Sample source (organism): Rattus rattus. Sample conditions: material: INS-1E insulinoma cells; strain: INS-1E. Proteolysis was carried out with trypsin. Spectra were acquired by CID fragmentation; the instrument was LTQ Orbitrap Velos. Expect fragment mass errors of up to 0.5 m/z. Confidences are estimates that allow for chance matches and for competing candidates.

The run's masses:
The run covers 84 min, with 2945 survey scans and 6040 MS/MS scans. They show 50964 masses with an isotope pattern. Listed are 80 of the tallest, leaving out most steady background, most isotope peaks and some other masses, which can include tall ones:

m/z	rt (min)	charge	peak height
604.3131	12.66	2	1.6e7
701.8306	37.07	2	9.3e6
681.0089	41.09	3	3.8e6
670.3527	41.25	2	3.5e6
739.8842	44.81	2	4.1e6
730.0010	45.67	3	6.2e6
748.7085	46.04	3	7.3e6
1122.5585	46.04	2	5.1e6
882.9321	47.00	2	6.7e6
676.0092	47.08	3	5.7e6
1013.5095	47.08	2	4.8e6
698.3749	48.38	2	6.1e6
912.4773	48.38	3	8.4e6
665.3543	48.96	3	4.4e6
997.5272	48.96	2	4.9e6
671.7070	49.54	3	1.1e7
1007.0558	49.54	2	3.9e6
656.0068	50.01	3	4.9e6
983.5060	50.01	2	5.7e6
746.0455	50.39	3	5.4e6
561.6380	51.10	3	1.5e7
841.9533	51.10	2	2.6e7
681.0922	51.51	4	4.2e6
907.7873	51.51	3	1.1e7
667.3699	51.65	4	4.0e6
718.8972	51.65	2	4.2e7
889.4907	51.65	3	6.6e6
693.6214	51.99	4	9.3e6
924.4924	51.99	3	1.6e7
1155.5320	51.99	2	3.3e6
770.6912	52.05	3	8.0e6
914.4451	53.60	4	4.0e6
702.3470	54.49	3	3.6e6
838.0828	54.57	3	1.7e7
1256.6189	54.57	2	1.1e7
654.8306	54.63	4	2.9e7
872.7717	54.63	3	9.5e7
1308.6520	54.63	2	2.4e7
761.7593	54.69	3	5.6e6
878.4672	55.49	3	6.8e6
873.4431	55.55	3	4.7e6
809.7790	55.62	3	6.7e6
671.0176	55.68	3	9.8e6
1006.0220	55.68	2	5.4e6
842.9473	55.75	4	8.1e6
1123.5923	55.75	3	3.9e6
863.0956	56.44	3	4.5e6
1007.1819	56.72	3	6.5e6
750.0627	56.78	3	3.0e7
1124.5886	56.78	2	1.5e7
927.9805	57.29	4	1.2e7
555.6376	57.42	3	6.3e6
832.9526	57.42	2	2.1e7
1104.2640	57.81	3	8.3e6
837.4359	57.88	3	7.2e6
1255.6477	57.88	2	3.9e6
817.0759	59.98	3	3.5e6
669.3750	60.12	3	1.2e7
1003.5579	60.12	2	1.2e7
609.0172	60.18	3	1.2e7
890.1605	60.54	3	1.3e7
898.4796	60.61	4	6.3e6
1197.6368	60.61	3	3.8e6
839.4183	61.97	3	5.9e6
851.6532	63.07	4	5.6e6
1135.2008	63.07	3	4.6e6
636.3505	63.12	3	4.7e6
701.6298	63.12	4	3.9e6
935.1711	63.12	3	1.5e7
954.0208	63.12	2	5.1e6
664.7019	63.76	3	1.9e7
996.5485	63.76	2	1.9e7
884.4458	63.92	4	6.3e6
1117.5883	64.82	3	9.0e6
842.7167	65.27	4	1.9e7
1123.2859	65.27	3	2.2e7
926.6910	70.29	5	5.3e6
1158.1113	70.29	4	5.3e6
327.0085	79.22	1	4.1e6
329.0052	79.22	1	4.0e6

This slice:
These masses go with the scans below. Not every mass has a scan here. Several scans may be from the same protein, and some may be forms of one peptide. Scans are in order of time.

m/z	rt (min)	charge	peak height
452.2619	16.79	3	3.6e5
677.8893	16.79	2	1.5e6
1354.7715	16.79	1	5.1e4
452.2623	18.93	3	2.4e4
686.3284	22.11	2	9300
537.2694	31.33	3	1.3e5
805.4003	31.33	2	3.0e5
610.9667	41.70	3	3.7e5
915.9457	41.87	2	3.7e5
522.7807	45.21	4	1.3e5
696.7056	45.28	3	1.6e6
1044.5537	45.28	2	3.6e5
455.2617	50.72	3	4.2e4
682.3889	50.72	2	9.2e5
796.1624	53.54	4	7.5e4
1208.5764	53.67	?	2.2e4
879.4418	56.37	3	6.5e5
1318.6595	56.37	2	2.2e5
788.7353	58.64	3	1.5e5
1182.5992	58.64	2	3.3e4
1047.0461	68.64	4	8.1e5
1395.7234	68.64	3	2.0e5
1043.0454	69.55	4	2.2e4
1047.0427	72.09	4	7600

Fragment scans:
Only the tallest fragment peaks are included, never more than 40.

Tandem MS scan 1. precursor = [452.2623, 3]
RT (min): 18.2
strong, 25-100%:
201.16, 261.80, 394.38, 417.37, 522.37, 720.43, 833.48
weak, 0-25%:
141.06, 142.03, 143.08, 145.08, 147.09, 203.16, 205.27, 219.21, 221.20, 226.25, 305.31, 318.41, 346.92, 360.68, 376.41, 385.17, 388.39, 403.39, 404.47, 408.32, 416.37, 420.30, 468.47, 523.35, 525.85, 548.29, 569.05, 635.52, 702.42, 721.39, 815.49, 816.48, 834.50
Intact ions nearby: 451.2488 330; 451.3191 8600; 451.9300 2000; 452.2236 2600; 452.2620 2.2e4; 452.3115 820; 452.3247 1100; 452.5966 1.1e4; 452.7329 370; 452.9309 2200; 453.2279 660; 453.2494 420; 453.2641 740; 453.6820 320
Fragment ions:
m/z 226.25: y1^2+
m/z 261.80: y2^2+
m/z 318.41: y3^2+
m/z 346.92: y4^2+
m/z 360.68: b4^2+
m/z 408.32: b5-H2O^2+
m/z 417.37: b5^2+
m/z 420.30: b1
m/z 468.47: y6^2+
m/z 522.37: y2
m/z 523.35: y2 isotope
m/z 548.29: b2
m/z 635.52: y3
m/z 702.42: b4-H2O
m/z 720.43: b4
m/z 721.39: b4 isotope
m/z 815.49: b5-H2O
m/z 833.48: b5
m/z 834.50: b5 isotope
Likeliest peptide: (itraq8)-DQN(deam)GLAK(itraq8)
Probability correct: 0.98

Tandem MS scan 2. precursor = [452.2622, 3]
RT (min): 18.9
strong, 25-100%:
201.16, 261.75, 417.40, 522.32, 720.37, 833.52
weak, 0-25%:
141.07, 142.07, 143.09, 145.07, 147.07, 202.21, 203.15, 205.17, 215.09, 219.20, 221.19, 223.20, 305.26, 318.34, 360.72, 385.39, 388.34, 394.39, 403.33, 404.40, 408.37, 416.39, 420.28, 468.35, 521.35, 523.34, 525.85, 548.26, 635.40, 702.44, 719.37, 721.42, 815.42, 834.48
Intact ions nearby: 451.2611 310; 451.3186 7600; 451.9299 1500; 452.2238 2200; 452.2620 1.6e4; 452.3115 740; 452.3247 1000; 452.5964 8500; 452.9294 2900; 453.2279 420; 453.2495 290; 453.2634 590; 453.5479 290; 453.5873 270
The same precursor as scan 1. Recurring here: that scan's b4, b4^2+, b5, b5^2+, y2, y2^2+, y3^2+ and y6^2+.
Fragment ions:
m/z 261.75: y2^2+
m/z 318.34: y3^2+
m/z 360.72: b4^2+
m/z 408.37: b5-H2O^2+
m/z 417.40: b5^2+
m/z 420.28: b1
m/z 468.35: y6^2+
m/z 522.32: y2
m/z 523.34: y2 isotope
m/z 548.26: b2
m/z 702.44: b4-H2O
m/z 720.37: b4
m/z 721.42: b4 isotope
m/z 815.42: b5-H2O
m/z 833.52: b5
m/z 834.48: b5 isotope
Likeliest peptide: (itraq8)-DQN(deam)GLAK(itraq8)
Probability correct: 0.90

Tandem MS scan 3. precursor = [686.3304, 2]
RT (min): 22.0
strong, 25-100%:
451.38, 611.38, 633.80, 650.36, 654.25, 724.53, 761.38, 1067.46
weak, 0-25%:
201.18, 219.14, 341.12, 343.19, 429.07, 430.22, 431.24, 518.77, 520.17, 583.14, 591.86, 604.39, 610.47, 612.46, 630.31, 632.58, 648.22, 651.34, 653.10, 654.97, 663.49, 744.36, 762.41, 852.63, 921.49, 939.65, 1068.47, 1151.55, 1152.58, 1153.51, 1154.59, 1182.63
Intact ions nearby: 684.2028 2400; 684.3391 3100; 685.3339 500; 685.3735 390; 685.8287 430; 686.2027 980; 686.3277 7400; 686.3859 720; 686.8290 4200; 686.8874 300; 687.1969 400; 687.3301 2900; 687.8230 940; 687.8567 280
Fragment ions:
m/z 451.38: y1
m/z 520.17: b4
m/z 591.86: y7^2+
m/z 611.38: y2
m/z 612.46: y2 isotope
m/z 630.31: b5-H2O
m/z 648.22: b5
m/z 724.53: y3
m/z 744.36: b6-NH3
m/z 761.38: b6
m/z 762.41: b6 isotope
m/z 852.63: y4
m/z 921.49: b7
m/z 939.65: y5
m/z 1182.63: y7
Likeliest peptide: (ac)-M(ox)ENSQLC(cam)K(itraq8)
Probability correct: 0.99

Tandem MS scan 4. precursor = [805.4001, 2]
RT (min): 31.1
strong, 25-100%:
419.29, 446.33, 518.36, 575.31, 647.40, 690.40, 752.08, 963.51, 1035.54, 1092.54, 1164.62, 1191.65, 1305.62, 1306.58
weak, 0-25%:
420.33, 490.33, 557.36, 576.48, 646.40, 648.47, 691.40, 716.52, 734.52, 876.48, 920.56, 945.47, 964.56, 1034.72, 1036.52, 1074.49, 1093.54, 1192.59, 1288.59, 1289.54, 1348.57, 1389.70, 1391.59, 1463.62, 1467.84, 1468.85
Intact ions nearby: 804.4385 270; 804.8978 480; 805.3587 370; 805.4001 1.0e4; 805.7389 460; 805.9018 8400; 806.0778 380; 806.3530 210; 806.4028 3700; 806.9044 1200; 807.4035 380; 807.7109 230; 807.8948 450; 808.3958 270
Fragment ions:
m/z 419.29: b1
m/z 420.33: b1 isotope
m/z 446.33: y4
m/z 490.33: a2
m/z 518.36: b2
m/z 557.36: y5-H2O
m/z 575.31: y5
m/z 576.48: y5 isotope
m/z 647.40: b3
m/z 648.47: b3 isotope
m/z 690.40: y6
m/z 716.52: b4-H2O
m/z 734.52: b4
m/z 876.48: y8
m/z 920.56: b6
m/z 945.47: y9-H2O
m/z 963.51: y9
m/z 964.56: y9 isotope
m/z 1035.54: b7
m/z 1036.52: b7 isotope
m/z 1074.49: y10-H2O
m/z 1092.54: y10
m/z 1093.54: y10 isotope
m/z 1164.62: b8
m/z 1191.65: y11
m/z 1192.59: y11 isotope
m/z 1348.57: b10
Likeliest peptide: (itraq8)-NVESGEDELASR
Probability correct: 0.99

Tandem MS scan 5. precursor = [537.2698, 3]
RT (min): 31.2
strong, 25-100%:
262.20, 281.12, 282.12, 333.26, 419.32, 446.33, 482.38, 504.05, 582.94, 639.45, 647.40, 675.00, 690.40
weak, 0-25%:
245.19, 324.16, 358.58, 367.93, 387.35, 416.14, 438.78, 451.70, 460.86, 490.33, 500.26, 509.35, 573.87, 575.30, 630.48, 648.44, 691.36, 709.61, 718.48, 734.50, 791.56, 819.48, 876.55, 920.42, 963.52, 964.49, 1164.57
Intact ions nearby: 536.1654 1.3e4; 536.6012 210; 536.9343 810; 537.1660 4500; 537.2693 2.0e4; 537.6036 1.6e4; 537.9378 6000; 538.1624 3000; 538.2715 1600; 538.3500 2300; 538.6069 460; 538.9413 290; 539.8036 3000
Same neutral mass as scan 4, in a different charge state and at about the same time. Shared peaks include scan 4's b4, b6, b8, y4, y5, y6, y8 and y9.
Fragment ions:
m/z 245.19: y2-NH3
m/z 262.20: y2
m/z 324.16: b3^2+
m/z 333.26: y3
m/z 367.93: b4^2+
m/z 419.32: b1
m/z 438.78: y8^2+
m/z 446.33: y4
m/z 451.70: b6-H2O^2+
m/z 460.86: b6^2+
m/z 482.38: y9^2+
m/z 490.33: a2
m/z 509.35: b7-H2O^2+
m/z 573.87: b8-H2O^2+
m/z 575.30: y5
m/z 582.94: b8^2+
m/z 639.45: b9^2+
m/z 647.40: b3
m/z 648.44: b3 isotope
m/z 675.00: b10^2+
m/z 690.40: y6
m/z 691.36: y6 isotope
m/z 709.61: b11-H2O^2+
m/z 718.48: b11^2+
m/z 734.50: b4
m/z 791.56: b5
m/z 819.48: y7
m/z 876.55: y8
m/z 920.42: b6
m/z 963.52: y9
m/z 964.49: y9 isotope
m/z 1164.57: b8
Likeliest peptide: (itraq8)-NVESGEDELASR
Probability correct: 0.99

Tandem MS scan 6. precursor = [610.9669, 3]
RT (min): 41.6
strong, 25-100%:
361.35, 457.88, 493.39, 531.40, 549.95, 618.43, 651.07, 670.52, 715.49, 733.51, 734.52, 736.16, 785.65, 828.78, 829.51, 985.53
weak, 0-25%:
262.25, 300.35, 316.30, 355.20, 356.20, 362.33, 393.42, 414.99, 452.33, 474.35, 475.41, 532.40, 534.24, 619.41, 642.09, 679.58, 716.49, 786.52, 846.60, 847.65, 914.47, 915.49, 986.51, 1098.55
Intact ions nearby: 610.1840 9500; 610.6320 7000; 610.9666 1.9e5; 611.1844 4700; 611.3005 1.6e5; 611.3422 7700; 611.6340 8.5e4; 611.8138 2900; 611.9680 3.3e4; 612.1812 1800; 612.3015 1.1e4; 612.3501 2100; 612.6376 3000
Fragment ions:
m/z 262.25: y2
m/z 300.35: b2^2+
m/z 361.35: y3
m/z 362.33: y3 isotope
m/z 393.42: b4^2+
m/z 414.99: y8-H2O^2+
m/z 452.33: b1
m/z 457.88: b5^2+
m/z 474.35: y4
m/z 475.41: y4 isotope
m/z 493.39: b6^2+
m/z 531.40: y5
m/z 532.40: y5 isotope
m/z 549.95: b7^2+
m/z 618.43: y6
m/z 619.41: y6 isotope
m/z 642.09: b9-H2O^2+
m/z 651.07: b9^2+
m/z 670.52: b10-H2O^2+ or b3
m/z 679.58: b10^2+
m/z 733.51: y7
m/z 734.52: y7 isotope
m/z 736.16: b11^2+
m/z 785.65: b12^2+
m/z 828.78: b13^2+
m/z 846.60: y8
m/z 847.65: y8 isotope
m/z 914.47: b5
m/z 915.49: b5 isotope
m/z 985.53: b6
m/z 986.51: b6 isotope
m/z 1098.55: b7
Likeliest peptide: (itraq8)-M(ox)M(ox)ADEALDSGLVSR
Probability correct: 0.99

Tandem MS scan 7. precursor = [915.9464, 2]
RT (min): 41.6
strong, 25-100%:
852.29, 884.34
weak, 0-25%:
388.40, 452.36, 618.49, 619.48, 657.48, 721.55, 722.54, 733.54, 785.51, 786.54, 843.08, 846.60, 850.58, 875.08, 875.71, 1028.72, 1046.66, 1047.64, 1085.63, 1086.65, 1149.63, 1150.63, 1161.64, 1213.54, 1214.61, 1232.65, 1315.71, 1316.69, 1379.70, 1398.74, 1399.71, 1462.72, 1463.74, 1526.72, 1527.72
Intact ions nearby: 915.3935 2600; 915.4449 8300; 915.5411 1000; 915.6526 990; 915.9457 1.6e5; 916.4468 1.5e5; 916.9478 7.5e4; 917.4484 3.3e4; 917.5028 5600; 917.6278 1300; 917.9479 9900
The same neutral mass as scan 6, at another charge and at about the same time. The peaks in common include that scan's b1, y6 and y7.
Fragment ions:
m/z 452.36: b1
m/z 618.49: y6
m/z 619.48: y6 isotope
m/z 733.54: y7
m/z 785.51: b4
m/z 1046.66: y10
m/z 1047.64: y10 isotope
m/z 1213.54: b8
m/z 1232.65: y12
Likeliest peptide: (itraq8)-M(ox)M(ox)ADEALDSGLVSR
Probability correct: 0.90

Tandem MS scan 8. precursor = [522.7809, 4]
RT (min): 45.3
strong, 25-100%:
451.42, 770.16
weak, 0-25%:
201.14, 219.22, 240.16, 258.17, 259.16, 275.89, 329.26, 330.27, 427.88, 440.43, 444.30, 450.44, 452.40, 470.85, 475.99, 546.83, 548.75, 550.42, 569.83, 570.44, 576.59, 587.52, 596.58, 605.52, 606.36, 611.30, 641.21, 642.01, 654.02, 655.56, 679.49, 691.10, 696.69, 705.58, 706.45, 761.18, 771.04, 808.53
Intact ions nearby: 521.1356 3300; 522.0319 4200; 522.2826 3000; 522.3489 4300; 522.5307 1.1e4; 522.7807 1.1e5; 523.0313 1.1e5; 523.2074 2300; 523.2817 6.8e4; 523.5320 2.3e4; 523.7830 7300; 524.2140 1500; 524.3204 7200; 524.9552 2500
Fragment ions:
m/z 240.16: b2-H2O
m/z 258.17: b2
m/z 275.89: y2^2+
m/z 329.26: b3
m/z 440.43: y5^2+
m/z 444.30: b4
m/z 451.42: y1
m/z 452.40: y1 isotope
m/z 475.99: y6^2+
m/z 550.42: y2
m/z 569.83: b7^2+
m/z 587.52: y10^3+
m/z 605.52: b8^2+
m/z 611.30: y11^3+
m/z 641.21: b9^2+
m/z 679.49: y3
m/z 705.58: b10^2+
m/z 770.16: b11^2+
m/z 808.53: y4
Likeliest peptide: (ac)-SQADFDK(itraq8)AAEEVK(itraq8)
Probability correct: 0.99

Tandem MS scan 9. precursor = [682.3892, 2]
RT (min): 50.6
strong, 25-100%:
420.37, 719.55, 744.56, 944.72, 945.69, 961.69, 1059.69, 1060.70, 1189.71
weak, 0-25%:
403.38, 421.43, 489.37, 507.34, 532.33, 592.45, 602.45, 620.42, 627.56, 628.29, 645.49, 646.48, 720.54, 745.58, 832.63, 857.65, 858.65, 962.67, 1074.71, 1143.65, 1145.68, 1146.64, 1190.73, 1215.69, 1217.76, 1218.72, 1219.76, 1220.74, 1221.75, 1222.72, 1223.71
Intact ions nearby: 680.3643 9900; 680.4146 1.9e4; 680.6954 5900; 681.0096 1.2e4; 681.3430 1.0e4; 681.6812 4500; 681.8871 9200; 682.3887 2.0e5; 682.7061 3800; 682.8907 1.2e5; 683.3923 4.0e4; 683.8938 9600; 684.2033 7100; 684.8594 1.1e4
Fragment ions:
m/z 403.38: y3
m/z 420.37: b1
m/z 421.43: b1 isotope
m/z 489.37: b2-H2O
m/z 507.34: b2
m/z 532.33: y4
m/z 592.45: a3
m/z 602.45: b3-H2O
m/z 620.42: b3
m/z 627.56: y5-H2O
m/z 645.49: y5
m/z 646.48: y5 isotope
m/z 719.55: b4
m/z 720.54: b4 isotope
m/z 744.56: y6
m/z 745.58: y6 isotope
m/z 832.63: b5
m/z 857.65: y7
m/z 858.65: y7 isotope
m/z 944.72: y8
m/z 945.69: y8 isotope
m/z 961.69: b6
m/z 962.67: b6 isotope
m/z 1074.71: b7
m/z 1189.71: b8
m/z 1190.73: b8 isotope
Likeliest peptide: (itraq8)-DSIVLELDR
Probability correct: 0.99

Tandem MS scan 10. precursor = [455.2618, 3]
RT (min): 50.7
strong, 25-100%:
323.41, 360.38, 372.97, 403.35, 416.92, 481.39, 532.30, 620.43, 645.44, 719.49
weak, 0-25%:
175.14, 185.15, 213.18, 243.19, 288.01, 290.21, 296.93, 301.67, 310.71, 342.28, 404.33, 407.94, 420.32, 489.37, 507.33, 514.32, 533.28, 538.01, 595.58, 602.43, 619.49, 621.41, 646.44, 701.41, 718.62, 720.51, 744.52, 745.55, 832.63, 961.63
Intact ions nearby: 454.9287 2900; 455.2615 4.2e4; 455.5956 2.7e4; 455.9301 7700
The same neutral mass as scan 9, at another charge and at about the same time. Shared peaks include scan 9's b3, b4, b5, b6, y3, y4, y5 and y6.
Fragment ions:
m/z 175.14: y1
m/z 290.21: y2
m/z 323.41: y5^2+
m/z 360.38: b4^2+
m/z 372.97: y6^2+
m/z 403.35: y3
m/z 404.33: y3 isotope
m/z 407.94: b5-H2O^2+
m/z 416.92: b5^2+
m/z 420.32: b1
m/z 481.39: b6^2+
m/z 489.37: b2-H2O
m/z 507.33: b2
m/z 514.32: y4-H2O
m/z 532.30: y4
m/z 533.28: y4 isotope
m/z 538.01: b7^2+
m/z 595.58: b8^2+
m/z 602.43: b3-H2O
m/z 620.43: b3
m/z 621.41: b3 isotope
m/z 645.44: y5
m/z 646.44: y5 isotope
m/z 701.41: b4-H2O
m/z 719.49: b4
m/z 720.51: b4 isotope
m/z 744.52: y6
m/z 745.55: y6 isotope
m/z 832.63: b5
m/z 961.63: b6
Likeliest peptide: (itraq8)-DSIVLELDR
Probability correct: 0.99

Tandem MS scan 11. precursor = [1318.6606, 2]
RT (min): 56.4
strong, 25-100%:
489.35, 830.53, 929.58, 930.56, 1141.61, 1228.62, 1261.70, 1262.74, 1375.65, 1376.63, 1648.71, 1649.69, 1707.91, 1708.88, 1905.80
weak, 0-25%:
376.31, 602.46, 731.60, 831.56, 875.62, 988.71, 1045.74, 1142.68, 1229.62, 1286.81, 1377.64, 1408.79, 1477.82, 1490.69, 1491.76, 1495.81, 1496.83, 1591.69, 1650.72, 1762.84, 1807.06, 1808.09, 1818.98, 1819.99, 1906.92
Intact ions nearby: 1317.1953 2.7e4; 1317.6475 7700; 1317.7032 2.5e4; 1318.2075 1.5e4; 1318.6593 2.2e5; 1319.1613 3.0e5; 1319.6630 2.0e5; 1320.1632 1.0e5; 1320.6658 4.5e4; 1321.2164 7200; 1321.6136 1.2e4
Fragment ions:
m/z 376.31: b1
m/z 489.35: b2
m/z 602.46: b3
m/z 731.60: b4
m/z 830.53: y7
m/z 831.56: y7 isotope
m/z 875.62: b6
m/z 929.58: y8
m/z 930.56: y8 isotope
m/z 988.71: b7
m/z 1045.74: b8
m/z 1141.61: y10
m/z 1142.68: y10 isotope
m/z 1228.62: y11
m/z 1229.62: y11 isotope
m/z 1261.70: b10
m/z 1262.74: b10 isotope
m/z 1375.65: y12
m/z 1376.63: y12 isotope
m/z 1408.79: b11
m/z 1477.82: b12-H2O
m/z 1490.69: y13
m/z 1491.76: y13 isotope
m/z 1495.81: b12
m/z 1496.83: b12 isotope
m/z 1591.69: y14
m/z 1648.71: y15
m/z 1649.69: y15 isotope
m/z 1707.91: b14
m/z 1708.88: b14 isotope
m/z 1807.06: b15
m/z 1808.09: b15 isotope
m/z 1818.98: y17
m/z 1819.99: y17 isotope
m/z 1905.80: y18
m/z 1906.92: y18 isotope
Likeliest peptide: (itraq8)-ALIESGLGTDFSPDVGYNGYTR
Probability correct: 0.99

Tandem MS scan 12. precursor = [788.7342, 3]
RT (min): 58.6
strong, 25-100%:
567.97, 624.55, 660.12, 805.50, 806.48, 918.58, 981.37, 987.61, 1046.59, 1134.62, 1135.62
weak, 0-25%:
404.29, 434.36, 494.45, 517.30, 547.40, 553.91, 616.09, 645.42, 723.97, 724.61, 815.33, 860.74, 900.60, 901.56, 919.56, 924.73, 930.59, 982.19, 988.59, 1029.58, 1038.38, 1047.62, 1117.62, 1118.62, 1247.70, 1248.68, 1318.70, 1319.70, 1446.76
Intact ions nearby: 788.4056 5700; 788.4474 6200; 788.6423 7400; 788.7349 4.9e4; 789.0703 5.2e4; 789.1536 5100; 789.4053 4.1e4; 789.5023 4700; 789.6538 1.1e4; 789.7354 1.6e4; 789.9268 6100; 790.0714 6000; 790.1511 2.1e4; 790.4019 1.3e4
Fragment ions:
m/z 404.29: y3
m/z 434.36: b1
m/z 494.45: b7^2+
m/z 517.30: y4
m/z 547.40: b2
m/z 567.97: b8^2+
m/z 624.55: b9^2+
m/z 645.42: y5
m/z 660.12: b10^2+
m/z 723.97: b11^2+
m/z 805.50: y6
m/z 806.48: y6 isotope
m/z 860.74: b13^2+
m/z 901.56: y7-NH3
m/z 918.58: y7
m/z 919.56: y7 isotope
m/z 924.73: b14^2+
m/z 930.59: b6
m/z 981.37: b15^2+
m/z 987.61: b7
m/z 988.59: b7 isotope
m/z 1038.38: b16^2+
m/z 1046.59: y8
m/z 1047.62: y8 isotope
m/z 1117.62: y9
m/z 1118.62: y9 isotope
m/z 1134.62: b8
m/z 1135.62: b8 isotope
m/z 1247.70: b9
m/z 1248.68: b9 isotope
m/z 1318.70: b10
m/z 1319.70: b10 isotope
m/z 1446.76: b11
Likeliest peptide: (itraq8)-EIGPNDGFLAQLC(cam)QLNDR
Probability correct: 0.99

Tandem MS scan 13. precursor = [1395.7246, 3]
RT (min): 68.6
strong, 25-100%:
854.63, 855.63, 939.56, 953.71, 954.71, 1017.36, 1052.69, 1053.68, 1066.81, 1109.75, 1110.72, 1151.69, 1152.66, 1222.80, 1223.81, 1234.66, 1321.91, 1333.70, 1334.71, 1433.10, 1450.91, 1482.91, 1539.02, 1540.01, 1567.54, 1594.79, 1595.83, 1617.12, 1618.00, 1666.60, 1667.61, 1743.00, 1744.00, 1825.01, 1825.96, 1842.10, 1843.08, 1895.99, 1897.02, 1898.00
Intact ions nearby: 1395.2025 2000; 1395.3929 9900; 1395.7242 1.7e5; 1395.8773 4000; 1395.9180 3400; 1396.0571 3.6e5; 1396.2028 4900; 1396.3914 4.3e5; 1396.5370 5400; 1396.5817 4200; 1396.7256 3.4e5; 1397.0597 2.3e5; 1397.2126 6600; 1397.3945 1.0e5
Fragment ions:
m/z 854.63: y8
m/z 855.63: y8 isotope
m/z 939.56: b5
m/z 953.71: y9
m/z 954.71: y9 isotope
m/z 1017.36: b15^2+
m/z 1052.69: y10
m/z 1053.68: y10 isotope
m/z 1066.81: b16^2+
m/z 1109.75: y11
m/z 1110.72: y11 isotope
m/z 1151.69: b7
m/z 1152.66: b7 isotope
m/z 1222.80: y12
m/z 1223.81: y12 isotope
m/z 1321.91: y13
m/z 1433.10: b22^2+
m/z 1450.91: y14
m/z 1539.02: b24^2+
m/z 1567.54: y29^2+ or b25^2+
m/z 1594.79: b11
m/z 1595.83: b11 isotope
m/z 1617.12: b26^2+
m/z 1666.60: b27^2+
m/z 1743.00: y16
m/z 1825.01: b13
m/z 1825.96: b13 isotope
m/z 1842.10: y17
m/z 1843.08: y17 isotope
m/z 1895.99: b14
m/z 1897.02: b14 isotope
Likeliest peptide: (itraq8)-TGEEW(diox)LVTVQDTEAHVPDVYEEVLGVVPITTLGPR
Probability correct: 0.80

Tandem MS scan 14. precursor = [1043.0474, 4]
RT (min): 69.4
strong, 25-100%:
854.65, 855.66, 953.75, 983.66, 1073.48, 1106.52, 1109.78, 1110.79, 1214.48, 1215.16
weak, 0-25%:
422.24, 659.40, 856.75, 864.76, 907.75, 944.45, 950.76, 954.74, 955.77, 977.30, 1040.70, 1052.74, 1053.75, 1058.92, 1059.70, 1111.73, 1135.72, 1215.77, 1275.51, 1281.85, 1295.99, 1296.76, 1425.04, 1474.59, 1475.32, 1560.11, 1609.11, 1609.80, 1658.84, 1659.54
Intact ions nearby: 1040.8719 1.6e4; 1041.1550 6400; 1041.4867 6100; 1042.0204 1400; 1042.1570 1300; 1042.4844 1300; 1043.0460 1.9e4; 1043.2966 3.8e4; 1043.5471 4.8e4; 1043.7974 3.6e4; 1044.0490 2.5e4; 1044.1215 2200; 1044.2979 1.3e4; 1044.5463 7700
Fragment ions:
m/z 854.65: y8
m/z 855.66: y8 isotope
m/z 864.76: y24^3+
m/z 953.75: y9
m/z 954.74: y9 isotope
m/z 1052.74: y10
m/z 1053.75: y10 isotope
m/z 1058.92: b16^2+
m/z 1109.78: y11
m/z 1110.79: y11 isotope
m/z 1135.72: b7
m/z 1214.48: b19^2+
m/z 1295.99: b20^2+
m/z 1425.04: b22^2+
m/z 1474.59: b23^2+
m/z 1609.11: b26^2+
Likeliest peptide: (itraq8)-TGEEW(ox)LVTVQDTEAHVPDVYEEVLGVVPITTLGPR
Probability correct: 0.20
Other contenders: (itraq8)-TGEEWLVTVQDTEAH(ox)VPDVYEEVLGVVPITTLGPR (0.10); (itraq8)-TGEEWLVTVQDTEAHVP(ox)DVYEEVLGVVPITTLGPR (0.05)
These differ only in where the modification sits.

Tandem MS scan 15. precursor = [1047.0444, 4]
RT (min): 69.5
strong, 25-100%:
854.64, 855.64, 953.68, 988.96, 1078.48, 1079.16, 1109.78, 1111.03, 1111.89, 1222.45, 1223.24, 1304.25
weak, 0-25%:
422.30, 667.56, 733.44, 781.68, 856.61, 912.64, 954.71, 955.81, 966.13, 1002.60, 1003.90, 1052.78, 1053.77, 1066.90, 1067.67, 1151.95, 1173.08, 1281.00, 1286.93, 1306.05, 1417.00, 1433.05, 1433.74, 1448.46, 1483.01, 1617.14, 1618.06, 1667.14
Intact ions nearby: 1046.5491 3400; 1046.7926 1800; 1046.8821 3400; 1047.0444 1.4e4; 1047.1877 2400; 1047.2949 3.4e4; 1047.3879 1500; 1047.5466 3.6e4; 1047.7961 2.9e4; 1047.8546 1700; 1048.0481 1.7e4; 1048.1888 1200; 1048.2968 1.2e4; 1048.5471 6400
Fragment ions: no assignments
Likeliest peptide: no reliable match

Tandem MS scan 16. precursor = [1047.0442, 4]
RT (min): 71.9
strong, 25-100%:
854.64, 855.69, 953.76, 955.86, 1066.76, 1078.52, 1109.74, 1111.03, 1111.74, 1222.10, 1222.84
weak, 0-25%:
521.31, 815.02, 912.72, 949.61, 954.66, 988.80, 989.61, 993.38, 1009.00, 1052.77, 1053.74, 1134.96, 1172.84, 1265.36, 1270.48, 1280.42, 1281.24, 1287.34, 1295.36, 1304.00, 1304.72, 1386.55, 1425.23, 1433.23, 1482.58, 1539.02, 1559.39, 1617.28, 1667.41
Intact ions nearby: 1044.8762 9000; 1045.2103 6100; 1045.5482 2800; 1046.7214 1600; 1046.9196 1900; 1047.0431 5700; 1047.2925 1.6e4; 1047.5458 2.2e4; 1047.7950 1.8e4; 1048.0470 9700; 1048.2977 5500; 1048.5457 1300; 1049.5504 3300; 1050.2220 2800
Fragment ions: no assignments
Likeliest peptide: unknown

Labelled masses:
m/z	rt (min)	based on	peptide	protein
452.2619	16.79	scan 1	(itraq8)-DQN(deam)GLAK(itraq8)	Hnrnpa0
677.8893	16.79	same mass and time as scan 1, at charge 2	(itraq8)-DQN(deam)GLAK(itraq8)	Hnrnpa0
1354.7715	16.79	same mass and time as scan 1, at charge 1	(itraq8)-DQN(deam)GLAK(itraq8)	Hnrnpa0
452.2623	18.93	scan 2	(itraq8)-DQN(deam)GLAK(itraq8)	Hnrnpa0
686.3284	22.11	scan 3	(ac)-M(ox)ENSQLC(cam)K(itraq8)	Hnrnpa0
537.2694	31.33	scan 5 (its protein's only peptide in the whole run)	(itraq8)-NVESGEDELASR	Pgam5 (rests on one peptide)
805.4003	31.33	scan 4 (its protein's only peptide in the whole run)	(itraq8)-NVESGEDELASR	Pgam5 (rests on one peptide)
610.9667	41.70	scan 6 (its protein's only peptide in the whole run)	(itraq8)-M(ox)M(ox)ADEALDSGLVSR	Ech1 (rests on one peptide)
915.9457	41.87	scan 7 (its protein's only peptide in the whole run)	(itraq8)-M(ox)M(ox)ADEALDSGLVSR	Ech1 (rests on one peptide)
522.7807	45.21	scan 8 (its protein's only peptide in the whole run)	(ac)-SQADFDK(itraq8)AAEEVK(itraq8)	Dbi (rests on one peptide)
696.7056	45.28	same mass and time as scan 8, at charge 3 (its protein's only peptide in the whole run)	(ac)-SQADFDK(itraq8)AAEEVK(itraq8)	Dbi (rests on one peptide)
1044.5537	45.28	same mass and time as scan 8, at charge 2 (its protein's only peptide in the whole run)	(ac)-SQADFDK(itraq8)AAEEVK(itraq8)	Dbi (rests on one peptide)
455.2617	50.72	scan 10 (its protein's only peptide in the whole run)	(itraq8)-DSIVLELDR	Cope (rests on one peptide)
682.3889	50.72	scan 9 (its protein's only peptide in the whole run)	(itraq8)-DSIVLELDR	Cope (rests on one peptide)
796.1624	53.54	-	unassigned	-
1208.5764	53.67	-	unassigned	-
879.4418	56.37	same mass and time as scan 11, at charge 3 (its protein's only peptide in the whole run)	(itraq8)-ALIESGLGTDFSPDVGYNGYTR	Pitrm1 (rests on one peptide)
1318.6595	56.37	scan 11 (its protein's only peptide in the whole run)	(itraq8)-ALIESGLGTDFSPDVGYNGYTR	Pitrm1 (rests on one peptide)
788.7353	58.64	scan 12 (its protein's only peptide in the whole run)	(itraq8)-EIGPNDGFLAQLC(cam)QLNDR	Dusp3 (rests on one peptide)
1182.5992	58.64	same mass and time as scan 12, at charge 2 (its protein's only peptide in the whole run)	(itraq8)-EIGPNDGFLAQLC(cam)QLNDR	Dusp3 (rests on one peptide)
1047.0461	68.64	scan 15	unassigned	-
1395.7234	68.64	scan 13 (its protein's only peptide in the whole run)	(itraq8)-TGEEW(diox)LVTVQDTEAHVPDVYEEVLGVVPITTLGPR (uncertain)	Mvp, if the peptide is right (rests on one peptide)
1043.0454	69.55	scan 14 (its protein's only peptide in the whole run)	(itraq8)-TGEEW(ox)LVTVQDTEAHVPDVYEEVLGVVPITTLGPR (only a guess)	Mvp, if the peptide is right (rests on one peptide)
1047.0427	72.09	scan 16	unassigned	-

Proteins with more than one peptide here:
- Scans 1, 2 and 3: 2 peptides of Heterogeneous nuclear ribonucleoprotein A0 (Hnrnpa0, A0ABK0LU98, Rattus norvegicus). These scans cover residues 1-8 and 210-216 of its 307 residues.